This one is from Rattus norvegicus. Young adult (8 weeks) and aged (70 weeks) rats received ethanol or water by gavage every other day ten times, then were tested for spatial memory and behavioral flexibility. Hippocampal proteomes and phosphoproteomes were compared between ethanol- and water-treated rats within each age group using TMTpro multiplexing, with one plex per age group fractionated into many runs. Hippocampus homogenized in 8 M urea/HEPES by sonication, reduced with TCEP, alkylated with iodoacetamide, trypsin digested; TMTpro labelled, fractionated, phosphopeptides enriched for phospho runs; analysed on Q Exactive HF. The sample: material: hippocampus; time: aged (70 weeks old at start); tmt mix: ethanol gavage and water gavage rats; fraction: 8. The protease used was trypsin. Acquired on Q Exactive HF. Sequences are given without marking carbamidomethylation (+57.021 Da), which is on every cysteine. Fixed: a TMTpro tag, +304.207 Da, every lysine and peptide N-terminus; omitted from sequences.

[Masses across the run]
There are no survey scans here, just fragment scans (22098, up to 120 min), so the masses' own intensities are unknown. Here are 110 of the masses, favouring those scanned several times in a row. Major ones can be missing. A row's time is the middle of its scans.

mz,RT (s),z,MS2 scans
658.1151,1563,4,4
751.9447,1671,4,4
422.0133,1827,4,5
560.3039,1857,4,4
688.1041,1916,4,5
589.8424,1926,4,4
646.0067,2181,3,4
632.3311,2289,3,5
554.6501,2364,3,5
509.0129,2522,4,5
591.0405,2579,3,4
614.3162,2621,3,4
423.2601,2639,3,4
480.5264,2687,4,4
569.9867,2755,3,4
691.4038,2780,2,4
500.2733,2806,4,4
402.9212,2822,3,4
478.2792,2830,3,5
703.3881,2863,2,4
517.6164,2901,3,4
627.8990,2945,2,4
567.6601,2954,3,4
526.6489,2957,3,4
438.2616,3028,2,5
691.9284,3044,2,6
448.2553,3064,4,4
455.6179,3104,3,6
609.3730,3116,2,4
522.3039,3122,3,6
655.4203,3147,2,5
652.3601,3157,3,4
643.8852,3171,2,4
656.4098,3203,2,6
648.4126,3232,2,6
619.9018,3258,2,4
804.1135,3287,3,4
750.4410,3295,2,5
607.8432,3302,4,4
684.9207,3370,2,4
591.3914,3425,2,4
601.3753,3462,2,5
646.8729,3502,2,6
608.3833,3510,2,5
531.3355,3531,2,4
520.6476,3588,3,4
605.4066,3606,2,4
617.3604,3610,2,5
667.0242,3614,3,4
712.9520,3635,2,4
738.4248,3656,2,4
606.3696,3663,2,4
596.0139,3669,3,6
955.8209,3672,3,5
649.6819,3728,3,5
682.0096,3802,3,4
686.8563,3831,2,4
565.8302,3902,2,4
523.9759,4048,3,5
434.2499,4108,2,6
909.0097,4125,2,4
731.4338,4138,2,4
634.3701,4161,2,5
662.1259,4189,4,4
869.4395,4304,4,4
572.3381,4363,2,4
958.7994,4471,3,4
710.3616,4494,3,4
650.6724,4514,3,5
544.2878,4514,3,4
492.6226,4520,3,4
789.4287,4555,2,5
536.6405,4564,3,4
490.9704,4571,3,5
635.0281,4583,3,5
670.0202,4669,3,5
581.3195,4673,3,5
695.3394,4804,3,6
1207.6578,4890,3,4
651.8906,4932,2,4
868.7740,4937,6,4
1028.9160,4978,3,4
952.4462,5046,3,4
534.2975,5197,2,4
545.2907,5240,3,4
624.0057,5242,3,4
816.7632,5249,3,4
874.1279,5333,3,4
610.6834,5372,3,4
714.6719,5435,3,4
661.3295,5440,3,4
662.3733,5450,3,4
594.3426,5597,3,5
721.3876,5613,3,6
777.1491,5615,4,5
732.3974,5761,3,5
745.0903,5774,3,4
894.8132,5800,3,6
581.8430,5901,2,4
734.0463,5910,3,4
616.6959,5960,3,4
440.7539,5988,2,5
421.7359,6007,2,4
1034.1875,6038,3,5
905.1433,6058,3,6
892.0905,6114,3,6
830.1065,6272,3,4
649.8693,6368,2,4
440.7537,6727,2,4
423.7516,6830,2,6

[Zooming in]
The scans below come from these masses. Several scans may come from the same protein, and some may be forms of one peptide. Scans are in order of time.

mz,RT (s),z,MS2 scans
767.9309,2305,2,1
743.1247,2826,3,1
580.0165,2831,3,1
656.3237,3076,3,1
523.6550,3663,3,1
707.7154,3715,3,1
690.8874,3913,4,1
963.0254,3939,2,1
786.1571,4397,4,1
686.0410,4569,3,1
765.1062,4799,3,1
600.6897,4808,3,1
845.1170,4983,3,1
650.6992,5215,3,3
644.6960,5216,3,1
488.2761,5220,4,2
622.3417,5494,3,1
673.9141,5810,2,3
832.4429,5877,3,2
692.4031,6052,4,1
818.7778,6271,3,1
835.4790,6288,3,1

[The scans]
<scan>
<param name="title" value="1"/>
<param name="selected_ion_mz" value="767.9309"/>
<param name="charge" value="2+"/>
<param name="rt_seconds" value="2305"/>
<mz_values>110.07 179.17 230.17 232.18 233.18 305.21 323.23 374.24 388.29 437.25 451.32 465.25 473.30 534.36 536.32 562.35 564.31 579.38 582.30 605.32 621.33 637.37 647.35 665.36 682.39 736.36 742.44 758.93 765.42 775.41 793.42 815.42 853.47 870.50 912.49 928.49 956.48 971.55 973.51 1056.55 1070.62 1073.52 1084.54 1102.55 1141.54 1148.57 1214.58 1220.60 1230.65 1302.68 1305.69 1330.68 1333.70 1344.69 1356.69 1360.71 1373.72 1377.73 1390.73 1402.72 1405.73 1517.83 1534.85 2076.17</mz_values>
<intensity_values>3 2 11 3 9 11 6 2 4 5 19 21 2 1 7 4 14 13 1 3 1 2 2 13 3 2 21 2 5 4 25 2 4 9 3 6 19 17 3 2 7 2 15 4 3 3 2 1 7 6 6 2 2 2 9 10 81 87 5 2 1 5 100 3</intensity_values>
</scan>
ID: CVTQYQK, probability 99%
From: Major prion protein (Prnp, P13852)
Fragment assignments: {"305.21": "tag ion", "437.25": "a1", "451.32": "y1", "465.25": "b1", "536.32": "a2", "562.35": "y2-NH3", "564.31": "b2", "579.38": "y2", "637.37": "a3", "647.35": "b3-H2O", "665.36": "b3", "742.44": "y3", "758.93": "precursor-H2O^2", "765.42": "a4", "775.41": "b4-H2O", "793.42": "b4", "853.47": "y4-NH3", "870.50": "y4", "928.49": "a5", "956.48": "b5", "971.55": "y5", "1056.55": "a6", "1070.62": "y6", "1084.54": "b6", "1534.85": "precursor"}

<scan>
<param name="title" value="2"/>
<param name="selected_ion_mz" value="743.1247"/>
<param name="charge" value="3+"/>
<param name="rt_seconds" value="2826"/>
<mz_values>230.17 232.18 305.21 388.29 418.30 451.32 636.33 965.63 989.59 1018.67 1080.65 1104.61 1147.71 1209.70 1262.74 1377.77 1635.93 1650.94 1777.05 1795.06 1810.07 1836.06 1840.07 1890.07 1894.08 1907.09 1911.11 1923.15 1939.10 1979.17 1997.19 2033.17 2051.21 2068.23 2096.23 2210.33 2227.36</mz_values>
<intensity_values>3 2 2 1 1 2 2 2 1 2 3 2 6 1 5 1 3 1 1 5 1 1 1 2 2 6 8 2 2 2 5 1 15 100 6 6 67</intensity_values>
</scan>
ID: LKDDEVAQLRK, probability 90%
From: L-lactate dehydrogenase B chain (Ldhb, P42123)
Fragment assignments: {"305.21": "tag ion", "418.30": "b1", "451.32": "y1", "965.63": "b3", "1018.67": "y6", "1080.65": "b4", "1147.71": "y7", "1209.70": "b5", "1262.74": "y8", "1377.77": "y9", "1777.05": "b10", "1810.07": "y10", "2227.36": "precursor"}

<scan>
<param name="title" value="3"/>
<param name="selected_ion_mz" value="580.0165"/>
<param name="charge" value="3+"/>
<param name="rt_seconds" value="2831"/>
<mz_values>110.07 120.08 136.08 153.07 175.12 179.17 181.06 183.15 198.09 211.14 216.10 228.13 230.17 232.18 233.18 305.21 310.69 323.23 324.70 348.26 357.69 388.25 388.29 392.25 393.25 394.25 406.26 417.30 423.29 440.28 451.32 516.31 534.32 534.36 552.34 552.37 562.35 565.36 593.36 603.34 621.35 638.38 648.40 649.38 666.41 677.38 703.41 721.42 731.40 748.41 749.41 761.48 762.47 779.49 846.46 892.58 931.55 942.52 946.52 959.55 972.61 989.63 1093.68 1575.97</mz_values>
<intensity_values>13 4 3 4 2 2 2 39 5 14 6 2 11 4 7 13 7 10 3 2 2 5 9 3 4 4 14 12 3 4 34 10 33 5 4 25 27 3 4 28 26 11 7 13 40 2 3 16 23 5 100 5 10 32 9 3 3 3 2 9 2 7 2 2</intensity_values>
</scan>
ID: TQSQPILNTK, probability 99%
From: Potassium voltage-gated channel subfamily B member 1 (Kcnb1, P15387)
Fragment assignments: {"183.15": "internal PI-CO", "198.09": "internal QS-H2O", "211.14": "internal PI", "216.10": "internal QS", "228.13": "internal LN", "305.21": "tag ion", "324.70": "y3-H2O^2", "406.26": "b1", "451.32": "y1", "516.31": "b2-H2O", "534.32": "b2", "534.36": "y2-H2O", "552.37": "y2", "593.36": "a3", "603.34": "b3-H2O", "621.35": "b3", "648.40": "y3-H2O", "649.38": "y3-NH3", "666.41": "y3", "721.42": "a4", "731.40": "b4-H2O", "749.41": "b4", "761.48": "y4-H2O", "762.47": "y4-NH3", "779.49": "y4", "846.46": "b5", "892.58": "y5", "931.55": "a6", "942.52": "b6-NH3", "959.55": "b6", "972.61": "y6-NH3", "989.63": "y6"}

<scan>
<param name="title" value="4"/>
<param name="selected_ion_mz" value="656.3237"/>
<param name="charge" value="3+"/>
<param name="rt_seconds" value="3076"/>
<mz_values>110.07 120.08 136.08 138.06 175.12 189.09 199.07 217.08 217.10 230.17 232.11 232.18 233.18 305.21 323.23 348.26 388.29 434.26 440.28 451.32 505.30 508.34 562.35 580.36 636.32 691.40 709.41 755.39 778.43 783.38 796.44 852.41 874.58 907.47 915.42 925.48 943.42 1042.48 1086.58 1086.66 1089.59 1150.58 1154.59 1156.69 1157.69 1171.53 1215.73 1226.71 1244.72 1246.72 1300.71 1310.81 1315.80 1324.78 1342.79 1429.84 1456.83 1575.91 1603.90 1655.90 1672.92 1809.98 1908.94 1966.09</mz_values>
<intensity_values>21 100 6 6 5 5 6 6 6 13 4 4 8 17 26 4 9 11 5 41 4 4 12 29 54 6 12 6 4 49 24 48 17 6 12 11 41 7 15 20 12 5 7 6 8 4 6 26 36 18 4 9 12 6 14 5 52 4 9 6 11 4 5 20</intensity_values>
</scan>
ID: ESDFCVESEEK, probability 99%
From: Olfactomedin-like protein 1 (Olfml1, Q66H86)
Fragment assignments: {"120.08": "imm. F", "189.09": "internal ES-CO", "199.07": "internal ES-H2O", "217.08": "internal ES", "305.21": "tag ion", "434.26": "b1", "451.32": "y1", "562.35": "y2-H2O", "580.36": "y2", "636.32": "b3", "691.40": "y3-H2O", "709.41": "y3", "755.39": "a4", "778.43": "y4-H2O", "783.38": "b4", "796.44": "y4", "907.47": "y5-H2O", "915.42": "a5", "925.48": "y5", "943.42": "b5", "1042.48": "b6", "1171.53": "b7"}

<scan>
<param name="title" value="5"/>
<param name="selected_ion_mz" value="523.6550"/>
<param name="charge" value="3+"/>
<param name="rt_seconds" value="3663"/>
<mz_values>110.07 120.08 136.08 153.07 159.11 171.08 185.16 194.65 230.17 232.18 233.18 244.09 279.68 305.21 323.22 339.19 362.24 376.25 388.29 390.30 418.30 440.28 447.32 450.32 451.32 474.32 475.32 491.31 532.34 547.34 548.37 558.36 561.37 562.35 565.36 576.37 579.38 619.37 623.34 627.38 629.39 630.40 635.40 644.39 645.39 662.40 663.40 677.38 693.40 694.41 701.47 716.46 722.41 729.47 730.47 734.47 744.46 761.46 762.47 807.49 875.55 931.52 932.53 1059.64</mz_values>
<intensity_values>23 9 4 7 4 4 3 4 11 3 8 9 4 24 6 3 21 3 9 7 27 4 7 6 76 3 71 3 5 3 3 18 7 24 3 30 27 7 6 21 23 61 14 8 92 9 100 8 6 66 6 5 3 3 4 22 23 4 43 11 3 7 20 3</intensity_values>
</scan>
ID: GLTSVIN[Deamidated]QK, probability 99%
From: L-lactate dehydrogenase B chain (Ldhb, P42123)
Fragment assignments: {"244.09": "internal N[Deamidated]Q", "305.21": "tag ion", "339.19": "y3-NH3^2", "362.24": "b1", "447.32": "a2", "451.32": "y1", "475.32": "b2", "548.37": "a3", "558.36": "b3-H2O", "561.37": "y2-H2O", "562.35": "y2-NH3", "576.37": "b3", "579.38": "y2", "635.40": "a4", "645.39": "b4-H2O", "663.40": "b4", "677.38": "y3-NH3", "694.41": "y3", "734.47": "a5", "744.46": "b5-H2O", "762.47": "b5", "807.49": "y4", "875.55": "b6"}

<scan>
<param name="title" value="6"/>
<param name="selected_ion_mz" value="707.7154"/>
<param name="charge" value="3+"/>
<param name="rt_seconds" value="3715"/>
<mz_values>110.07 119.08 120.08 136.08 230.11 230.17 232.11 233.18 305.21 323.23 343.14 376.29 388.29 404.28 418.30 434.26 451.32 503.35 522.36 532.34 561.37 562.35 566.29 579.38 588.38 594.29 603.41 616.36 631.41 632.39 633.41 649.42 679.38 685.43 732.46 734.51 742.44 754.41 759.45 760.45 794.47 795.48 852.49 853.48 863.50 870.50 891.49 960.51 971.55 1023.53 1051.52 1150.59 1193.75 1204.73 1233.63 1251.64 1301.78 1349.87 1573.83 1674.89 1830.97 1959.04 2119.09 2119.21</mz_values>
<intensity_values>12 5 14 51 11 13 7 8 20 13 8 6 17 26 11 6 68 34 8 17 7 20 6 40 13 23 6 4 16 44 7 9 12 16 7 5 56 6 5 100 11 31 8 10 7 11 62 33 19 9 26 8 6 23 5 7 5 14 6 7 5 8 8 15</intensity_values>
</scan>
Against scan 1, the neutral mass is about 586.28 Da heavier. Shared peaks include that scan's y1, y2, y3, y4 and y5. Moved by the same mass: that scan's b1 to 1051.52 (b6 here), b2 to 1150.59 (b7 here), b3 to 1251.64 (b8 here).
ID: VVEQMCVTQYQK, probability 99%
From: Major prion protein (Prnp, P13852)
Fragment assignments: {"136.08": "imm. Y", "230.11": "internal TQ", "305.21": "tag ion", "376.29": "a1", "404.28": "b1", "451.32": "y1", "503.35": "b2", "561.37": "y2-H2O", "562.35": "y2-NH3", "579.38": "y2", "632.39": "b3", "732.46": "a4", "742.44": "y3", "760.45": "b4", "852.49": "y4-H2O", "853.48": "y4-NH3", "863.50": "a5", "870.50": "y4", "891.49": "b5", "971.55": "y5", "1023.53": "a6", "1051.52": "b6", "1150.59": "b7", "1233.63": "b8-H2O", "1251.64": "b8"}

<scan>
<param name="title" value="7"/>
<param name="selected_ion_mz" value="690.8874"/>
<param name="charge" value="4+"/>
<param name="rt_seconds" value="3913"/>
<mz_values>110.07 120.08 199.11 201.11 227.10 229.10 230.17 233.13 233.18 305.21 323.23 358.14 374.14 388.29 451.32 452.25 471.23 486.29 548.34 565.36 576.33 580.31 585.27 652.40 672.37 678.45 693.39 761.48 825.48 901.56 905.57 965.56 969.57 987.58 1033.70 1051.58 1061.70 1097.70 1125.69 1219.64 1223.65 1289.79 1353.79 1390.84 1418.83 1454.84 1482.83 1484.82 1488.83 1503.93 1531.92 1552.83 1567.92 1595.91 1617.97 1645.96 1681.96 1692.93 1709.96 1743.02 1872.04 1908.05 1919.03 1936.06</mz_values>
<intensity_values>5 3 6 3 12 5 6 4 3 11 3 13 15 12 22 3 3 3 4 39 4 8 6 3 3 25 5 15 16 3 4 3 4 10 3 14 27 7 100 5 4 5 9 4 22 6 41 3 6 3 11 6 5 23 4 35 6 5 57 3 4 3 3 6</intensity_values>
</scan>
ID: M[Oxidation]QLKPMEINPEM[Oxidation]LNK, probability 99%
From: Ubiquitin carboxyl-terminal hydrolase isozyme L1 (Uchl1, Q00981)
Fragment assignments: {"199.11": "internal PE-CO", "201.11": "internal PM-CO", "227.10": "internal PE", "229.10": "internal PM", "305.21": "tag ion", "358.14": "internal PME", "374.14": "internal PEM[Oxidation]", "451.32": "y1", "452.25": "b1", "471.23": "internal PMEI", "548.34": "y2-NH3", "565.36": "y2", "580.31": "b2", "585.27": "internal PMEIN", "678.45": "y3", "693.39": "b3", "761.48": "y4-CH4SO", "825.48": "y4", "987.58": "y6-CH4SO", "1051.58": "y6", "1061.70": "b4-CH4SO", "1097.70": "a4", "1125.69": "b4", "1289.79": "b6-CH4SO", "1353.79": "b6", "1418.83": "b7-CH4SO", "1454.84": "a7", "1482.83": "b7", "1531.92": "b8-CH4SO", "1567.92": "a8", "1595.91": "b8", "1645.96": "b9-CH4SO", "1681.96": "a9", "1692.93": "b9-NH3", "1709.96": "b9", "1743.02": "b10-CH4SO", "1872.04": "b11-CH4SO", "1908.05": "a11", "1919.03": "b11-NH3", "1936.06": "b11"}

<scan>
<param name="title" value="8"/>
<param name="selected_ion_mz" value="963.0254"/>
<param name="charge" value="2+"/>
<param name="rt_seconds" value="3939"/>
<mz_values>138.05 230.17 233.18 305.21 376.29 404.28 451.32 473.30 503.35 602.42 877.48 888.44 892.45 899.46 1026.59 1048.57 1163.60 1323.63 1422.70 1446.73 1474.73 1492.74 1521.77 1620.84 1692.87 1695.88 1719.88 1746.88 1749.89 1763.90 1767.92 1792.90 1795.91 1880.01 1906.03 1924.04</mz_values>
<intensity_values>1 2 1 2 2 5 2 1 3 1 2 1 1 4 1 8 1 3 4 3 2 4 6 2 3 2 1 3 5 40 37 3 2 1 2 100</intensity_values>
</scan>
ID: no confident match

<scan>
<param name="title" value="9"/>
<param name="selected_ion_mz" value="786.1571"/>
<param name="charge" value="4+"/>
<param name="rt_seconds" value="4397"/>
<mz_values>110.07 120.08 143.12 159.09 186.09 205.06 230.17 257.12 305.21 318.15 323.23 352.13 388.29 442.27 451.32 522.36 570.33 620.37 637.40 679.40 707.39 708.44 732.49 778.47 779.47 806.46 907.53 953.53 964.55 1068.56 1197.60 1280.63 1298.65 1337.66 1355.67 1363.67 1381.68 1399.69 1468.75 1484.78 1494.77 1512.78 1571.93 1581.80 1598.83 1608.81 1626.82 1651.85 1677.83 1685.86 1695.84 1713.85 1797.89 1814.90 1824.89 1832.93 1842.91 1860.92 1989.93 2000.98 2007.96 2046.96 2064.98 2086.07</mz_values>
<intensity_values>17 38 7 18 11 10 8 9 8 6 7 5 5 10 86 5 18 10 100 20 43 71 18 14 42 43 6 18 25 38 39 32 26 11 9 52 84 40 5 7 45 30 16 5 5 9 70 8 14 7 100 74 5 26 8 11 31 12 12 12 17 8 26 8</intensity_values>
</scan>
ID: HQHVFDETTLNSFM[Oxidation]GLGQAAWK, probability 99%
From: Fumarylacetoacetase (Fah, P25093)
Fragment assignments: {"110.07": "imm. H", "120.08": "imm. F", "159.09": "imm. W", "186.09": "internal GQ", "205.06": "internal M[Oxidation]G", "257.12": "internal GQA", "305.21": "tag ion", "318.15": "internal M[Oxidation]GL", "352.13": "internal FM[Oxidation]G", "442.27": "b1", "451.32": "y1", "570.33": "b2", "620.37": "y2-NH3", "637.40": "y2", "679.40": "a3", "707.39": "b3", "708.44": "y3", "778.47": "a4", "779.47": "y4", "806.46": "b4", "907.53": "y5", "953.53": "b5", "964.55": "y6", "1068.56": "b6", "1197.60": "b7", "1280.63": "b8-H2O", "1298.65": "b8", "1381.68": "b9-H2O", "1399.69": "b9", "1484.78": "a10", "1494.77": "b10-H2O", "1512.78": "b10", "1598.83": "a11", "1608.81": "b11-H2O", "1626.82": "b11", "1685.86": "a12", "1695.84": "b12-H2O", "1713.85": "b12", "1832.93": "a13", "1842.91": "b13-H2O", "1860.92": "b13", "1989.93": "b14-H2O", "2000.98": "b15-CH4SO", "2007.96": "b14", "2046.96": "b15-H2O", "2064.98": "b15"}

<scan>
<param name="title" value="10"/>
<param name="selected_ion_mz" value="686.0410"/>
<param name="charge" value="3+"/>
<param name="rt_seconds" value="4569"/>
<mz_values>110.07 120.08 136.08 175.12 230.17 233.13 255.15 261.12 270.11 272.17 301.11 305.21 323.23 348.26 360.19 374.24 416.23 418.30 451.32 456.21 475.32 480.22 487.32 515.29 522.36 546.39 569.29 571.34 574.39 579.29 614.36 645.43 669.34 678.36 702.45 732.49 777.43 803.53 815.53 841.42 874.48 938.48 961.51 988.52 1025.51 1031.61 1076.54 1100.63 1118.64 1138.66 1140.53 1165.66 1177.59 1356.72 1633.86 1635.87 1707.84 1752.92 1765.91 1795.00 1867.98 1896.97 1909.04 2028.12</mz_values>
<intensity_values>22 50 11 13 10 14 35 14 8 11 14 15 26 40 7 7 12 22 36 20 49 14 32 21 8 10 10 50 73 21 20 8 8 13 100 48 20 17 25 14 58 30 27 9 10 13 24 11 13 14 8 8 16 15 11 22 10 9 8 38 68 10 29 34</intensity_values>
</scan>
ID: IGVQLTDSPYVVASM[Oxidation]R, probability 99%
From: Phosphoenolpyruvate carboxykinase [GTP], mitochondrial (Pck2, F1LQJ7)
Fragment assignments: {"136.08": "imm. Y", "175.12": "y1", "305.21": "tag ion", "360.19": "internal PYV", "416.23": "y4-CH4SO", "418.30": "b1", "475.32": "b2", "480.22": "y4", "515.29": "y5-CH4SO", "546.39": "a3", "574.39": "b3", "579.29": "y5", "614.36": "y6-CH4SO", "678.36": "y6", "702.45": "b4", "777.43": "y7-CH4SO", "815.53": "b5", "841.42": "y7", "874.48": "y8-CH4SO", "938.48": "y8", "961.51": "y9-CH4SO", "1025.51": "y9", "1031.61": "b7", "1076.54": "y10-CH4SO", "1100.63": "b8-H2O", "1118.64": "b8", "1140.53": "y10", "1177.59": "y11-CH4SO"}

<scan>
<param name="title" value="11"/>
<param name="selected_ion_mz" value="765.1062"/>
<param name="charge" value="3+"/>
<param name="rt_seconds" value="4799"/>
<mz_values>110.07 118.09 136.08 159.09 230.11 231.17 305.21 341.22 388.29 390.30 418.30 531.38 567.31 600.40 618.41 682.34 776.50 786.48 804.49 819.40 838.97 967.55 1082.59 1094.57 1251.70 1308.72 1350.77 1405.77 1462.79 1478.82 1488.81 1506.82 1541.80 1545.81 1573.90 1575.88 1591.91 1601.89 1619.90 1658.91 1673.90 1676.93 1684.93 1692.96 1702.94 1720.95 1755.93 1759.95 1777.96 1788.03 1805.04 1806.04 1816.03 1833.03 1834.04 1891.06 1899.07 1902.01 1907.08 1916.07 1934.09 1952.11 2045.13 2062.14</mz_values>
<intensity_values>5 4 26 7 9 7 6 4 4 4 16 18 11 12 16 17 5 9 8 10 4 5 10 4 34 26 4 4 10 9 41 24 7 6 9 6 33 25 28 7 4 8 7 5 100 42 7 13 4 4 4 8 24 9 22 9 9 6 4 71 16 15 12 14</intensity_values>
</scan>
ID: FDDHKGPTITLTQIV, probability 99%
From: ATPase H+ transporting accessory protein 1 (Atp6ap1, A0A8I6ADV4)
Fragment assignments: {"110.07": "imm. H", "118.09": "y1", "230.11": "internal TQ", "231.17": "y2", "305.21": "tag ion", "341.22": "y3-H2O", "567.31": "b2", "682.34": "b3", "819.40": "b4", "1251.70": "b5", "1308.72": "b6", "1405.77": "b7", "1478.82": "a8", "1488.81": "b8-H2O", "1506.82": "b8", "1591.91": "a9", "1601.89": "b9-H2O", "1619.90": "b9", "1692.96": "a10", "1702.94": "b10-H2O", "1720.95": "b10", "1806.04": "a11", "1816.03": "b11-H2O", "1834.04": "b11", "2045.13": "b13-H2O"}

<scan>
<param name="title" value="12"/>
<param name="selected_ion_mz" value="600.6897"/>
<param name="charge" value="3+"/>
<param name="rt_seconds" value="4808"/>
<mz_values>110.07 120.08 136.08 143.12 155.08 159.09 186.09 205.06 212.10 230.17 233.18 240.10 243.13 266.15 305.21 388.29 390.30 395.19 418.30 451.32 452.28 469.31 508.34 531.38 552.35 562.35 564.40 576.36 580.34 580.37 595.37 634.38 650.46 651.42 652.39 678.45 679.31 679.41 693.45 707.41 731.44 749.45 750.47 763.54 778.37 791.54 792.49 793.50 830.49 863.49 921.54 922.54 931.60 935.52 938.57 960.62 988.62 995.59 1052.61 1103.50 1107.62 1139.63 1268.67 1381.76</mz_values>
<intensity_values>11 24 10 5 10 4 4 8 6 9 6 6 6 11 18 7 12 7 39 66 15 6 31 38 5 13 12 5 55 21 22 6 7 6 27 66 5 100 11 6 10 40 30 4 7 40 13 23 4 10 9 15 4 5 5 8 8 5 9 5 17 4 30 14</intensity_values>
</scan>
ID: FQVLEQGLEK with an M+1 precursor, probability 98%
From: Olfactomedin-like protein 1 (Olfml1, Q66H86)
Fragment assignments: {"120.08": "imm. F", "305.21": "tag ion", "451.32": "y1", "452.28": "b1", "552.35": "a2", "562.35": "y2-H2O", "580.34": "b2", "580.37": "y2", "651.42": "a3", "679.41": "b3", "693.45": "y3", "750.47": "y4", "792.49": "b4", "793.50": "b4 M+1", "921.54": "b5", "922.54": "b5 M+1"}

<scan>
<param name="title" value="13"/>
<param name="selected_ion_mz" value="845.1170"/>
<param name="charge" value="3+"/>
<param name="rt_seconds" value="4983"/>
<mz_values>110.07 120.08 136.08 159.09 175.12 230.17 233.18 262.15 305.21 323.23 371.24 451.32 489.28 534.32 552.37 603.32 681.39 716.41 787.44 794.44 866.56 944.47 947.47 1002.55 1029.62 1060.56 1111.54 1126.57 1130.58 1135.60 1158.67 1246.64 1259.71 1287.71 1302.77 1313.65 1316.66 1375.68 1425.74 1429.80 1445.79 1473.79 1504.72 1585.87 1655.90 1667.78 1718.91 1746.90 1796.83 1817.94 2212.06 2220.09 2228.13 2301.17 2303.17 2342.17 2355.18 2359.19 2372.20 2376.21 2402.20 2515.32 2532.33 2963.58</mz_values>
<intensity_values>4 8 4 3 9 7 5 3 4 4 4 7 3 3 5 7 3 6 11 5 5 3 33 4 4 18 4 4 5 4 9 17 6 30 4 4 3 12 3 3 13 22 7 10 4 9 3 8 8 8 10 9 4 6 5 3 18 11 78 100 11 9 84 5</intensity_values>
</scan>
ID: KEYEEWICAINNISR, probability 99%
From: DCC-interacting protein 13-beta (Appl2, B4F779)
Fragment assignments: {"136.08": "imm. Y", "159.09": "imm. W", "175.12": "y1", "262.15": "y2", "305.21": "tag ion", "489.28": "y4", "603.32": "y5", "716.41": "y6", "787.44": "y7", "866.56": "b2", "947.47": "y8", "1029.62": "b3", "1060.56": "y9", "1158.67": "b4", "1246.64": "y10", "1259.71": "a5", "1287.71": "b5", "1375.68": "y11", "1445.79": "a6", "1473.79": "b6", "1504.72": "y12", "1667.78": "y13", "1718.91": "a8", "1746.90": "b8", "1796.83": "y14", "1817.94": "b9"}

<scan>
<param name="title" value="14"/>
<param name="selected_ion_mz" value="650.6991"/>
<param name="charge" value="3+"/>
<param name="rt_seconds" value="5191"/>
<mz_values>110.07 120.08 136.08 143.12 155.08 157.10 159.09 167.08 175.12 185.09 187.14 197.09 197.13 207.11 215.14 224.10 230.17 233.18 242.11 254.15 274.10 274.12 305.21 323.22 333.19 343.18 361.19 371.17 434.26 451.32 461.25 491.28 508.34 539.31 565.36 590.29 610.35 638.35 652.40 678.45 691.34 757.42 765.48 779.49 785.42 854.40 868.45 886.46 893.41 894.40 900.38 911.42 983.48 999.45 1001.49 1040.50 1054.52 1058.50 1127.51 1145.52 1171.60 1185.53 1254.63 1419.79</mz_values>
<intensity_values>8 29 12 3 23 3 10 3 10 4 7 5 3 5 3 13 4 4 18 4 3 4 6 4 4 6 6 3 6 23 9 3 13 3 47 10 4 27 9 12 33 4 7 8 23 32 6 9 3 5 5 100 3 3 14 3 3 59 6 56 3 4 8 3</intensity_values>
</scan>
ID: EGFFTN[Deamidated]GLTLGGK, probability 99%
From: Profilin-2 (Pfn2, Q9EPC6)
Fragment assignments: {"120.08": "imm. F", "274.10": "internal TN[Deamidated]G", "305.21": "tag ion", "434.26": "b1", "451.32": "y1", "491.28": "b2", "508.34": "y2", "565.36": "y3", "610.35": "a3", "638.35": "b3", "678.45": "y4", "757.42": "a4", "779.49": "y5", "785.42": "b4", "868.45": "b5-H2O", "886.46": "b5", "983.48": "b6-H2O", "1001.49": "b6", "1040.50": "b7-H2O", "1171.60": "b8", "1254.63": "b9-H2O"}

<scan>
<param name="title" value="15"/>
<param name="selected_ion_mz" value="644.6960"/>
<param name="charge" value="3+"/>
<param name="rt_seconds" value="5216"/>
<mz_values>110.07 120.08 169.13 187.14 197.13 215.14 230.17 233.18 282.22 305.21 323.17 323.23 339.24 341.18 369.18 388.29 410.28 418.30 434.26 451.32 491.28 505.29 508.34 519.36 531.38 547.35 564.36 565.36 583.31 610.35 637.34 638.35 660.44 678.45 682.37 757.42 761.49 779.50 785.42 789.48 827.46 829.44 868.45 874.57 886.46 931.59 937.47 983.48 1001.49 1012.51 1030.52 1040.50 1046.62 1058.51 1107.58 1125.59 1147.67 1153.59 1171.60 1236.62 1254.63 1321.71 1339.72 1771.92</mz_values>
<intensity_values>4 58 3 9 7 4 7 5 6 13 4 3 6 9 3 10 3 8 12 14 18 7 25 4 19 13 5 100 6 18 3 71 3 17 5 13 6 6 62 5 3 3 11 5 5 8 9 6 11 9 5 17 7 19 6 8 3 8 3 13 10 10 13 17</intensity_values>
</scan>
Compared with scan 14, the neutral mass is about 18.01 Da lighter. The peaks in common include that scan's b3, b4, b5, y1, y2, y3, y4 and y5. Moved by the same mass: scan 14's b6 to 983.48, b8 to 1153.59.
ID: EGFFTN[Ammonia-loss]GLTLGGK, probability 75%; alternatively anything else, probability 25%
From: Profilin-2 (Pfn2, Q9EPC6), if the peptide is right
Fragment assignments: {"120.08": "imm. F", "187.14": "internal LT-CO", "197.13": "internal LT-H2O", "215.14": "internal LT", "305.21": "tag ion", "369.18": "internal TN[Ammonia-loss]GL", "434.26": "b1", "451.32": "y1", "491.28": "b2", "508.34": "y2", "547.35": "y3-H2O", "565.36": "y3", "610.35": "a3", "638.35": "b3", "660.44": "y4-H2O", "678.45": "y4", "757.42": "a4", "761.49": "y5-H2O", "779.50": "y5", "785.42": "b4", "868.45": "b5-H2O", "874.57": "y6-H2O", "886.46": "b5", "931.59": "y7-H2O", "983.48": "b6", "1012.51": "a7", "1040.50": "b7", "1046.62": "y8", "1125.59": "a8", "1147.67": "y9", "1153.59": "b8", "1236.62": "b9-H2O", "1254.63": "b9"}

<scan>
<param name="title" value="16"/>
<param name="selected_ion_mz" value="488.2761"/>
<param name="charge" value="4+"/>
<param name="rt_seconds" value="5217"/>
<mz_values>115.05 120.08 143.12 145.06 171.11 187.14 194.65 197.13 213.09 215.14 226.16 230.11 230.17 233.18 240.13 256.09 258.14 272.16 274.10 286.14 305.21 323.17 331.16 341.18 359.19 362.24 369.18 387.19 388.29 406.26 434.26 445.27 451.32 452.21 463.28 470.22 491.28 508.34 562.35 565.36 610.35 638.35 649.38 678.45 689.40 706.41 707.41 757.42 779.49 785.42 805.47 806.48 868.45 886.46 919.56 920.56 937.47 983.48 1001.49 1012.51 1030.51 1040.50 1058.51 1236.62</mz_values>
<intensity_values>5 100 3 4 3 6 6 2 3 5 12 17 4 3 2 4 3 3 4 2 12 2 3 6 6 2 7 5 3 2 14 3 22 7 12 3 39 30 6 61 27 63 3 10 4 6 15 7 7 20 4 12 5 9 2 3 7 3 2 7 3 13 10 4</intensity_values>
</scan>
Same neutral mass as scan 14, in a different charge state and at about the same time. Shared peaks include scan 14's b4, b5, b6, y1, y2, y3, y4 and y5.
ID: EGFFTN[Deamidated]GLTLGGK, probability 99%
From: Profilin-2 (Pfn2, Q9EPC6)
Fragment assignments: {"115.05": "internal GG", "120.08": "imm. F", "143.12": "internal GL-CO", "171.11": "internal GL", "187.14": "internal LT-CO", "197.13": "internal LT-H2O", "215.14": "internal LT", "226.16": "y1^2", "256.09": "internal TN[Deamidated]G-H2O", "272.16": "internal GLT", "274.10": "internal TN[Deamidated]G", "286.14": "internal N[Deamidated]GL", "305.21": "tag ion", "387.19": "internal TN[Deamidated]GL", "406.26": "a1", "434.26": "b1", "451.32": "y1", "463.28": "a2", "491.28": "b2", "508.34": "y2", "565.36": "y3", "610.35": "a3", "638.35": "b3", "678.45": "y4", "757.42": "a4", "779.49": "y5", "785.42": "b4", "868.45": "b5-H2O", "886.46": "b5", "983.48": "b6-H2O", "1001.49": "b6", "1030.51": "a7", "1040.50": "b7-H2O", "1058.51": "b7"}

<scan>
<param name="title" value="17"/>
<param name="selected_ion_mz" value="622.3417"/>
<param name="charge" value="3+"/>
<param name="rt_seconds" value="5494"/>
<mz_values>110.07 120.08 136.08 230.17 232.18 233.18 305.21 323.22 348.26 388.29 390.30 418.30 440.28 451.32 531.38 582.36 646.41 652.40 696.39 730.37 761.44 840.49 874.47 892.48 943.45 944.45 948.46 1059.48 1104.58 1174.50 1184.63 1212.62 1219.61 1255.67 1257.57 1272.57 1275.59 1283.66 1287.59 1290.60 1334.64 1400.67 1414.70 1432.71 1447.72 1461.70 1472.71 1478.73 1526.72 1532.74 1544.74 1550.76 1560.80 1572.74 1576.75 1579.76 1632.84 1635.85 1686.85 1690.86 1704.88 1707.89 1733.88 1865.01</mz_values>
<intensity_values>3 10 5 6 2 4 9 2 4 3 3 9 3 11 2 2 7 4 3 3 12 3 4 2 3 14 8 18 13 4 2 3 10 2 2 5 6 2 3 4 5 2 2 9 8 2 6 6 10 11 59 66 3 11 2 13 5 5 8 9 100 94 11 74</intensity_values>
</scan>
ID: unidentified

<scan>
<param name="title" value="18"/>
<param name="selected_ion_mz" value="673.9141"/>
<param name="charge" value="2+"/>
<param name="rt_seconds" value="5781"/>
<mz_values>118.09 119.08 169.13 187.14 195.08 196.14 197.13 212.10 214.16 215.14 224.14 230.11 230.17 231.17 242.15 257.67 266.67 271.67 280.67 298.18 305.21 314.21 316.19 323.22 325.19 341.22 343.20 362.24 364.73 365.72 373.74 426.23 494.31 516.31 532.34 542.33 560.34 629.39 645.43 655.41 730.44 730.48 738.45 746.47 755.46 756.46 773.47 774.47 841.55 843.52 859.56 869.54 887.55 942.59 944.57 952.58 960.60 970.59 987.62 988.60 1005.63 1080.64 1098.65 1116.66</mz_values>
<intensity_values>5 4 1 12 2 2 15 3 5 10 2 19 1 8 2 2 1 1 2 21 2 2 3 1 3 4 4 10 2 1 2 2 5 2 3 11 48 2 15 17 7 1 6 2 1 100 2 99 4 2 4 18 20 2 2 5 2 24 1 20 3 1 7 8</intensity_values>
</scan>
Against scan 11, the neutral mass is about 946.48 Da lighter. The peaks in common include scan 11's y1 and y2. Shifted by that mass: scan 11's b6 to 362.24 (b1 here), b8 to 560.34 (b3 here), b10 to 774.47 (b5 here), b11 to 887.55 (b6 here).
ID: GPTITLTQIV, probability 99%
From: ATPase H+ transporting accessory protein 1 (Atp6ap1, A0A8I6ADV4)
Fragment assignments: {"118.09": "y1", "187.14": "internal TI-CO", "197.13": "internal TI-H2O", "212.10": "internal TQ-H2O", "214.16": "internal QI-CO", "215.14": "internal TI", "230.11": "internal TQ", "231.17": "y2", "242.15": "internal QI", "298.18": "internal TIT-H2O", "305.21": "tag ion", "316.19": "internal TIT", "325.19": "internal LTQ-H2O", "341.22": "y3-H2O", "343.20": "internal LTQ", "362.24": "b1", "532.34": "a3", "542.33": "b3-H2O", "560.34": "b3", "655.41": "b4-H2O", "746.47": "a5", "756.46": "b5-H2O", "774.47": "b5", "859.56": "a6", "869.54": "b6-H2O", "887.55": "b6", "960.60": "a7", "970.59": "b7-H2O", "988.60": "b7", "1098.65": "b8-H2O", "1116.66": "b8"}

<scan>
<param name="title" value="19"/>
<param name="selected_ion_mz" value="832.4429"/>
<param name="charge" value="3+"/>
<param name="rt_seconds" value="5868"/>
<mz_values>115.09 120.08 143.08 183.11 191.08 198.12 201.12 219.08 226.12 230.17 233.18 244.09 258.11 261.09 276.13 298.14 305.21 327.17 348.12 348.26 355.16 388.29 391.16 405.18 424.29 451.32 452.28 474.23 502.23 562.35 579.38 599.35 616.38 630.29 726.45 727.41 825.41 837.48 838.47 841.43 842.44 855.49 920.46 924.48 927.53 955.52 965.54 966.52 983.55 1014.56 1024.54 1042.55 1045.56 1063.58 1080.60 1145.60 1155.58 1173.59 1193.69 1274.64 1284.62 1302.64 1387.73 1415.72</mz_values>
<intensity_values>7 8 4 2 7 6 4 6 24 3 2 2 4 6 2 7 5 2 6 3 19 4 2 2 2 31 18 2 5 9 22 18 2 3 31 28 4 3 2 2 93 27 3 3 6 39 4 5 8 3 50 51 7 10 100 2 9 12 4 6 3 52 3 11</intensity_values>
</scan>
ID: FFQDISMEIPQEFQK, probability 99%
From: Secretory carrier-associated membrane protein (Scamp3, E9PTW1)
Fragment assignments: {"120.08": "imm. F", "183.11": "internal IS-H2O", "191.08": "internal SM-CO", "198.12": "internal PQ-CO", "201.12": "internal IS", "219.08": "internal SM", "226.12": "internal PQ", "244.09": "internal QD", "258.11": "internal QE", "261.09": "internal ME", "276.13": "internal FQ", "305.21": "tag ion", "348.12": "internal SME", "355.16": "internal PQE", "391.16": "internal FQD", "405.18": "internal QEF", "424.29": "a1", "451.32": "y1", "452.28": "b1", "502.23": "internal PQEF", "562.35": "y2-NH3", "579.38": "y2", "599.35": "b2", "630.29": "internal PQEFQ", "726.45": "y3", "727.41": "b3", "825.41": "b4-NH3", "837.48": "y4-H2O", "838.47": "y4-NH3", "842.44": "b4", "855.49": "y4", "927.53": "a5", "955.52": "b5", "965.54": "y5-H2O", "966.52": "y5-NH3", "983.55": "y5", "1014.56": "a6", "1024.54": "b6-H2O", "1042.55": "b6", "1063.58": "y6-NH3", "1080.60": "y6", "1145.60": "a7", "1155.58": "b7-H2O", "1173.59": "b7", "1193.69": "y7", "1274.64": "a8", "1284.62": "b8-H2O", "1302.64": "b8", "1387.73": "a9", "1415.72": "b9"}

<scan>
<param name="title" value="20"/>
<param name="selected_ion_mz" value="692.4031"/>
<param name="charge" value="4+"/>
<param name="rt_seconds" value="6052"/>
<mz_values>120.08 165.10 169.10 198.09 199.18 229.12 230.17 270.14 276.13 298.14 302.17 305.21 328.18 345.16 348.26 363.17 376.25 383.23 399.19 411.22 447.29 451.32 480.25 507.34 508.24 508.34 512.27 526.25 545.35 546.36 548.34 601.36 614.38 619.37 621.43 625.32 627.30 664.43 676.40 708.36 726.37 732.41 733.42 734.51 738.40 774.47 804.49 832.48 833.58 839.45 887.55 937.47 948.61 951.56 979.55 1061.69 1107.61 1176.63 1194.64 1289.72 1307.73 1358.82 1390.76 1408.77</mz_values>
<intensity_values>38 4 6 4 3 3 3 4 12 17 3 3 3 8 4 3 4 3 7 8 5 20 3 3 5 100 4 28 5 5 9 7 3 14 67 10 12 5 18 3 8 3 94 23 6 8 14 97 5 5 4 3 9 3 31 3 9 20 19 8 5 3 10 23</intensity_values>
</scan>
ID: AATAGGVFQSITPAEIDVIIGK, probability 99%
From: Profilin-2 (Pfn2, Q9EPC6)
Fragment assignments: {"120.08": "imm. F", "169.10": "internal PA", "229.12": "internal ID", "270.14": "internal TPA", "276.13": "internal FQ", "298.14": "internal PAE", "302.17": "internal SIT", "305.21": "tag ion", "328.18": "internal IDV", "345.16": "internal FQS-H2O", "348.26": "a1", "363.17": "internal FQS", "376.25": "b1", "383.23": "internal ITPA", "399.19": "internal TPAE", "411.22": "internal PAEI", "447.29": "b2", "451.32": "y1", "508.34": "y2", "526.25": "internal PAEID", "548.34": "b3", "601.36": "b4-H2O", "619.37": "b4", "621.43": "y3", "625.32": "internal PAEIDV", "676.40": "b5", "733.42": "b6", "734.51": "y4", "804.49": "a7", "832.48": "b7", "833.58": "y5", "948.61": "y6", "951.56": "a8", "979.55": "b8", "1061.69": "y7", "1107.61": "b9", "1176.63": "b10-H2O", "1194.64": "b10", "1289.72": "b11-H2O", "1307.73": "b11", "1358.82": "y10", "1390.76": "b12-H2O", "1408.77": "b12"}

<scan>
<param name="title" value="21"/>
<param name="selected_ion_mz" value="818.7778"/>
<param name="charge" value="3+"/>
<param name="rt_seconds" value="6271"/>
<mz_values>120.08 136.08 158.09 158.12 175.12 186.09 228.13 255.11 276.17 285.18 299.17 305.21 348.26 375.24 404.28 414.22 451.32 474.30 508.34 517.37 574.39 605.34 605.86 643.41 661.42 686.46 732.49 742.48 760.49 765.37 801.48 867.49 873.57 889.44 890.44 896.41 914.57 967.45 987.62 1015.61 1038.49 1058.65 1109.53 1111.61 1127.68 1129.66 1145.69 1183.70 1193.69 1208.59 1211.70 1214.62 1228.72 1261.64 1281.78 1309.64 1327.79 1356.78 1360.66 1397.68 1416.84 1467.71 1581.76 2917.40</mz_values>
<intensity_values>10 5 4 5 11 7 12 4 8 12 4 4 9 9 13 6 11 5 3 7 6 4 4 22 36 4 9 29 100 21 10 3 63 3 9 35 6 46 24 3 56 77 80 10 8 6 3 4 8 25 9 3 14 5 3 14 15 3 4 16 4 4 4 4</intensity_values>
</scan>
ID: VLGSVLNASTVAAAMCMVVTR, probability 99%
From: Ro60, Y RNA binding protein (Ro60, A0ABK0LK12)
Fragment assignments: {"158.09": "y1-NH3", "175.12": "y1", "186.09": "internal NA", "228.13": "internal LN", "276.17": "y2", "299.17": "internal LNA", "305.21": "tag ion", "375.24": "y3", "404.28": "b1", "474.30": "y4", "517.37": "b2", "574.39": "b3", "605.34": "y5", "643.41": "b4-H2O", "661.42": "b4", "732.49": "a5", "742.48": "b5-H2O", "760.49": "b5", "765.37": "y6", "873.57": "b6", "896.41": "y7", "967.45": "y8", "987.62": "b7", "1038.49": "y9", "1058.65": "b8", "1109.53": "y10", "1127.68": "b9-H2O", "1145.69": "b9", "1208.59": "y11", "1228.72": "b10-H2O", "1309.64": "y12", "1327.79": "b11-H2O", "1416.84": "b12", "1467.71": "y14", "1581.76": "y15"}

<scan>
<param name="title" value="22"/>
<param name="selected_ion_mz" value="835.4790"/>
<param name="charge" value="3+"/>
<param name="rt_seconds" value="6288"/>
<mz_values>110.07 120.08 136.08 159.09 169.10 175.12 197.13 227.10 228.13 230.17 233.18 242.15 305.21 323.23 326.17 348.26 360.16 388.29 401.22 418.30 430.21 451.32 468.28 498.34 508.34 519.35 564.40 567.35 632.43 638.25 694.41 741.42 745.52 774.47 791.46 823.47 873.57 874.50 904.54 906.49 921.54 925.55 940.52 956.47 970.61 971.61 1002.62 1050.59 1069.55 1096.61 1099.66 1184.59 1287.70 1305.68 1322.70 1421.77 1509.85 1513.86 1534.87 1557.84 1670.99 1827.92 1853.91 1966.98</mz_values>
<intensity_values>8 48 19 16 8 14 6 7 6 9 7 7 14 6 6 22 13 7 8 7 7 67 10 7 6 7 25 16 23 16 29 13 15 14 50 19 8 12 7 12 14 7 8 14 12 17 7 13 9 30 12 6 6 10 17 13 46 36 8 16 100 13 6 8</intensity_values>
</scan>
ID: TLIIQEMDGVEPVLYPLLR with an M+1 precursor, probability 90%
From: Cytoplasmic dynein 2 heavy chain 1 (Dync2h1, Q9JJ79)
Fragment assignments: {"136.08": "imm. Y", "175.12": "y1", "305.21": "tag ion", "498.34": "y4", "519.35": "b2", "632.43": "b3", "745.52": "b4", "873.57": "b5", "970.61": "y8", "971.61": "y8 M+1", "1002.62": "b6", "1099.66": "y9", "1287.70": "b9-H2O"}

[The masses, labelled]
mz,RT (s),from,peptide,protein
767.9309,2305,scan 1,CVTQYQK,Prnp
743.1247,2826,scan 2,LKDDEVAQLRK,Ldhb
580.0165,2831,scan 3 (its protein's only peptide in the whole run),TQSQPILNTK,Kcnb1 (rests on one peptide)
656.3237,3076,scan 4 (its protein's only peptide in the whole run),ESDFCVESEEK,Olfml1 (rests on one peptide)
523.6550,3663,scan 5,GLTSVIN[Deamidated]QK,Ldhb
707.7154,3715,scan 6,VVEQMCVTQYQK,Prnp
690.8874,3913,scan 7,M[Oxidation]QLKPMEINPEM[Oxidation]LNK,Uchl1
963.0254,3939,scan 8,unknown,-
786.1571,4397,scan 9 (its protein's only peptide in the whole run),HQHVFDETTLNSFM[Oxidation]GLGQAAWK,Fah (rests on one peptide)
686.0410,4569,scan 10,IGVQLTDSPYVVASM[Oxidation]R,Pck2
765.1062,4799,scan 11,FDDHKGPTITLTQIV,Atp6ap1
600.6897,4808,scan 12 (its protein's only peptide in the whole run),FQVLEQGLEK with an M+1 precursor,Olfml1 (rests on one peptide)
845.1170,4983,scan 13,KEYEEWICAINNISR,Appl2
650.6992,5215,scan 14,EGFFTN[Deamidated]GLTLGGK,Pfn2
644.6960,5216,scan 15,EGFFTN[Ammonia-loss]GLTLGGK (uncertain),"Pfn2, if the peptide is right"
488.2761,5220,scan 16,EGFFTN[Deamidated]GLTLGGK,Pfn2
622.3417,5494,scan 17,unknown,-
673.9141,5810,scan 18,GPTITLTQIV,Atp6ap1
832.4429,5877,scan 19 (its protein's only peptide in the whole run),FFQDISMEIPQEFQK,Scamp3 (rests on one peptide)
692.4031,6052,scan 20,AATAGGVFQSITPAEIDVIIGK,Pfn2
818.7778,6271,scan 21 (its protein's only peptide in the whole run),VLGSVLNASTVAAAMCMVVTR,Ro60 (rests on one peptide)
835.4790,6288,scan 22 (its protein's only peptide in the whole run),TLIIQEMDGVEPVLYPLLR with an M+1 precursor,Dync2h1 (rests on one peptide)

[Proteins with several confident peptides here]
- Scans 1 and 6: 2 peptides of Major prion protein (Prnp, P13852). These scans cover residues 209-220 of its 254 residues.
- Scans 2 and 5: 2 peptides of L-lactate dehydrogenase B chain (Ldhb, P42123). These scans cover residues 300-319 of its 334 residues.
- Scans 4 and 12: 2 peptides of Olfactomedin-like protein 1 (Olfml1, Q66H86). These scans cover residues 39-48 and 107-117 of its 402 residues.
- Scans 11 and 18: 2 peptides of ATPase H+ transporting accessory protein 1 (Atp6ap1, A0A8I6ADV4). These scans cover residues 451-465 of its 465 residues.
- Scans 14, 16 and 20: 2 peptides of Profilin-2 (Pfn2, Q9EPC6). These scans cover residues 33-54 and 57-69 of its 140 residues. Scan 15 may belong here too.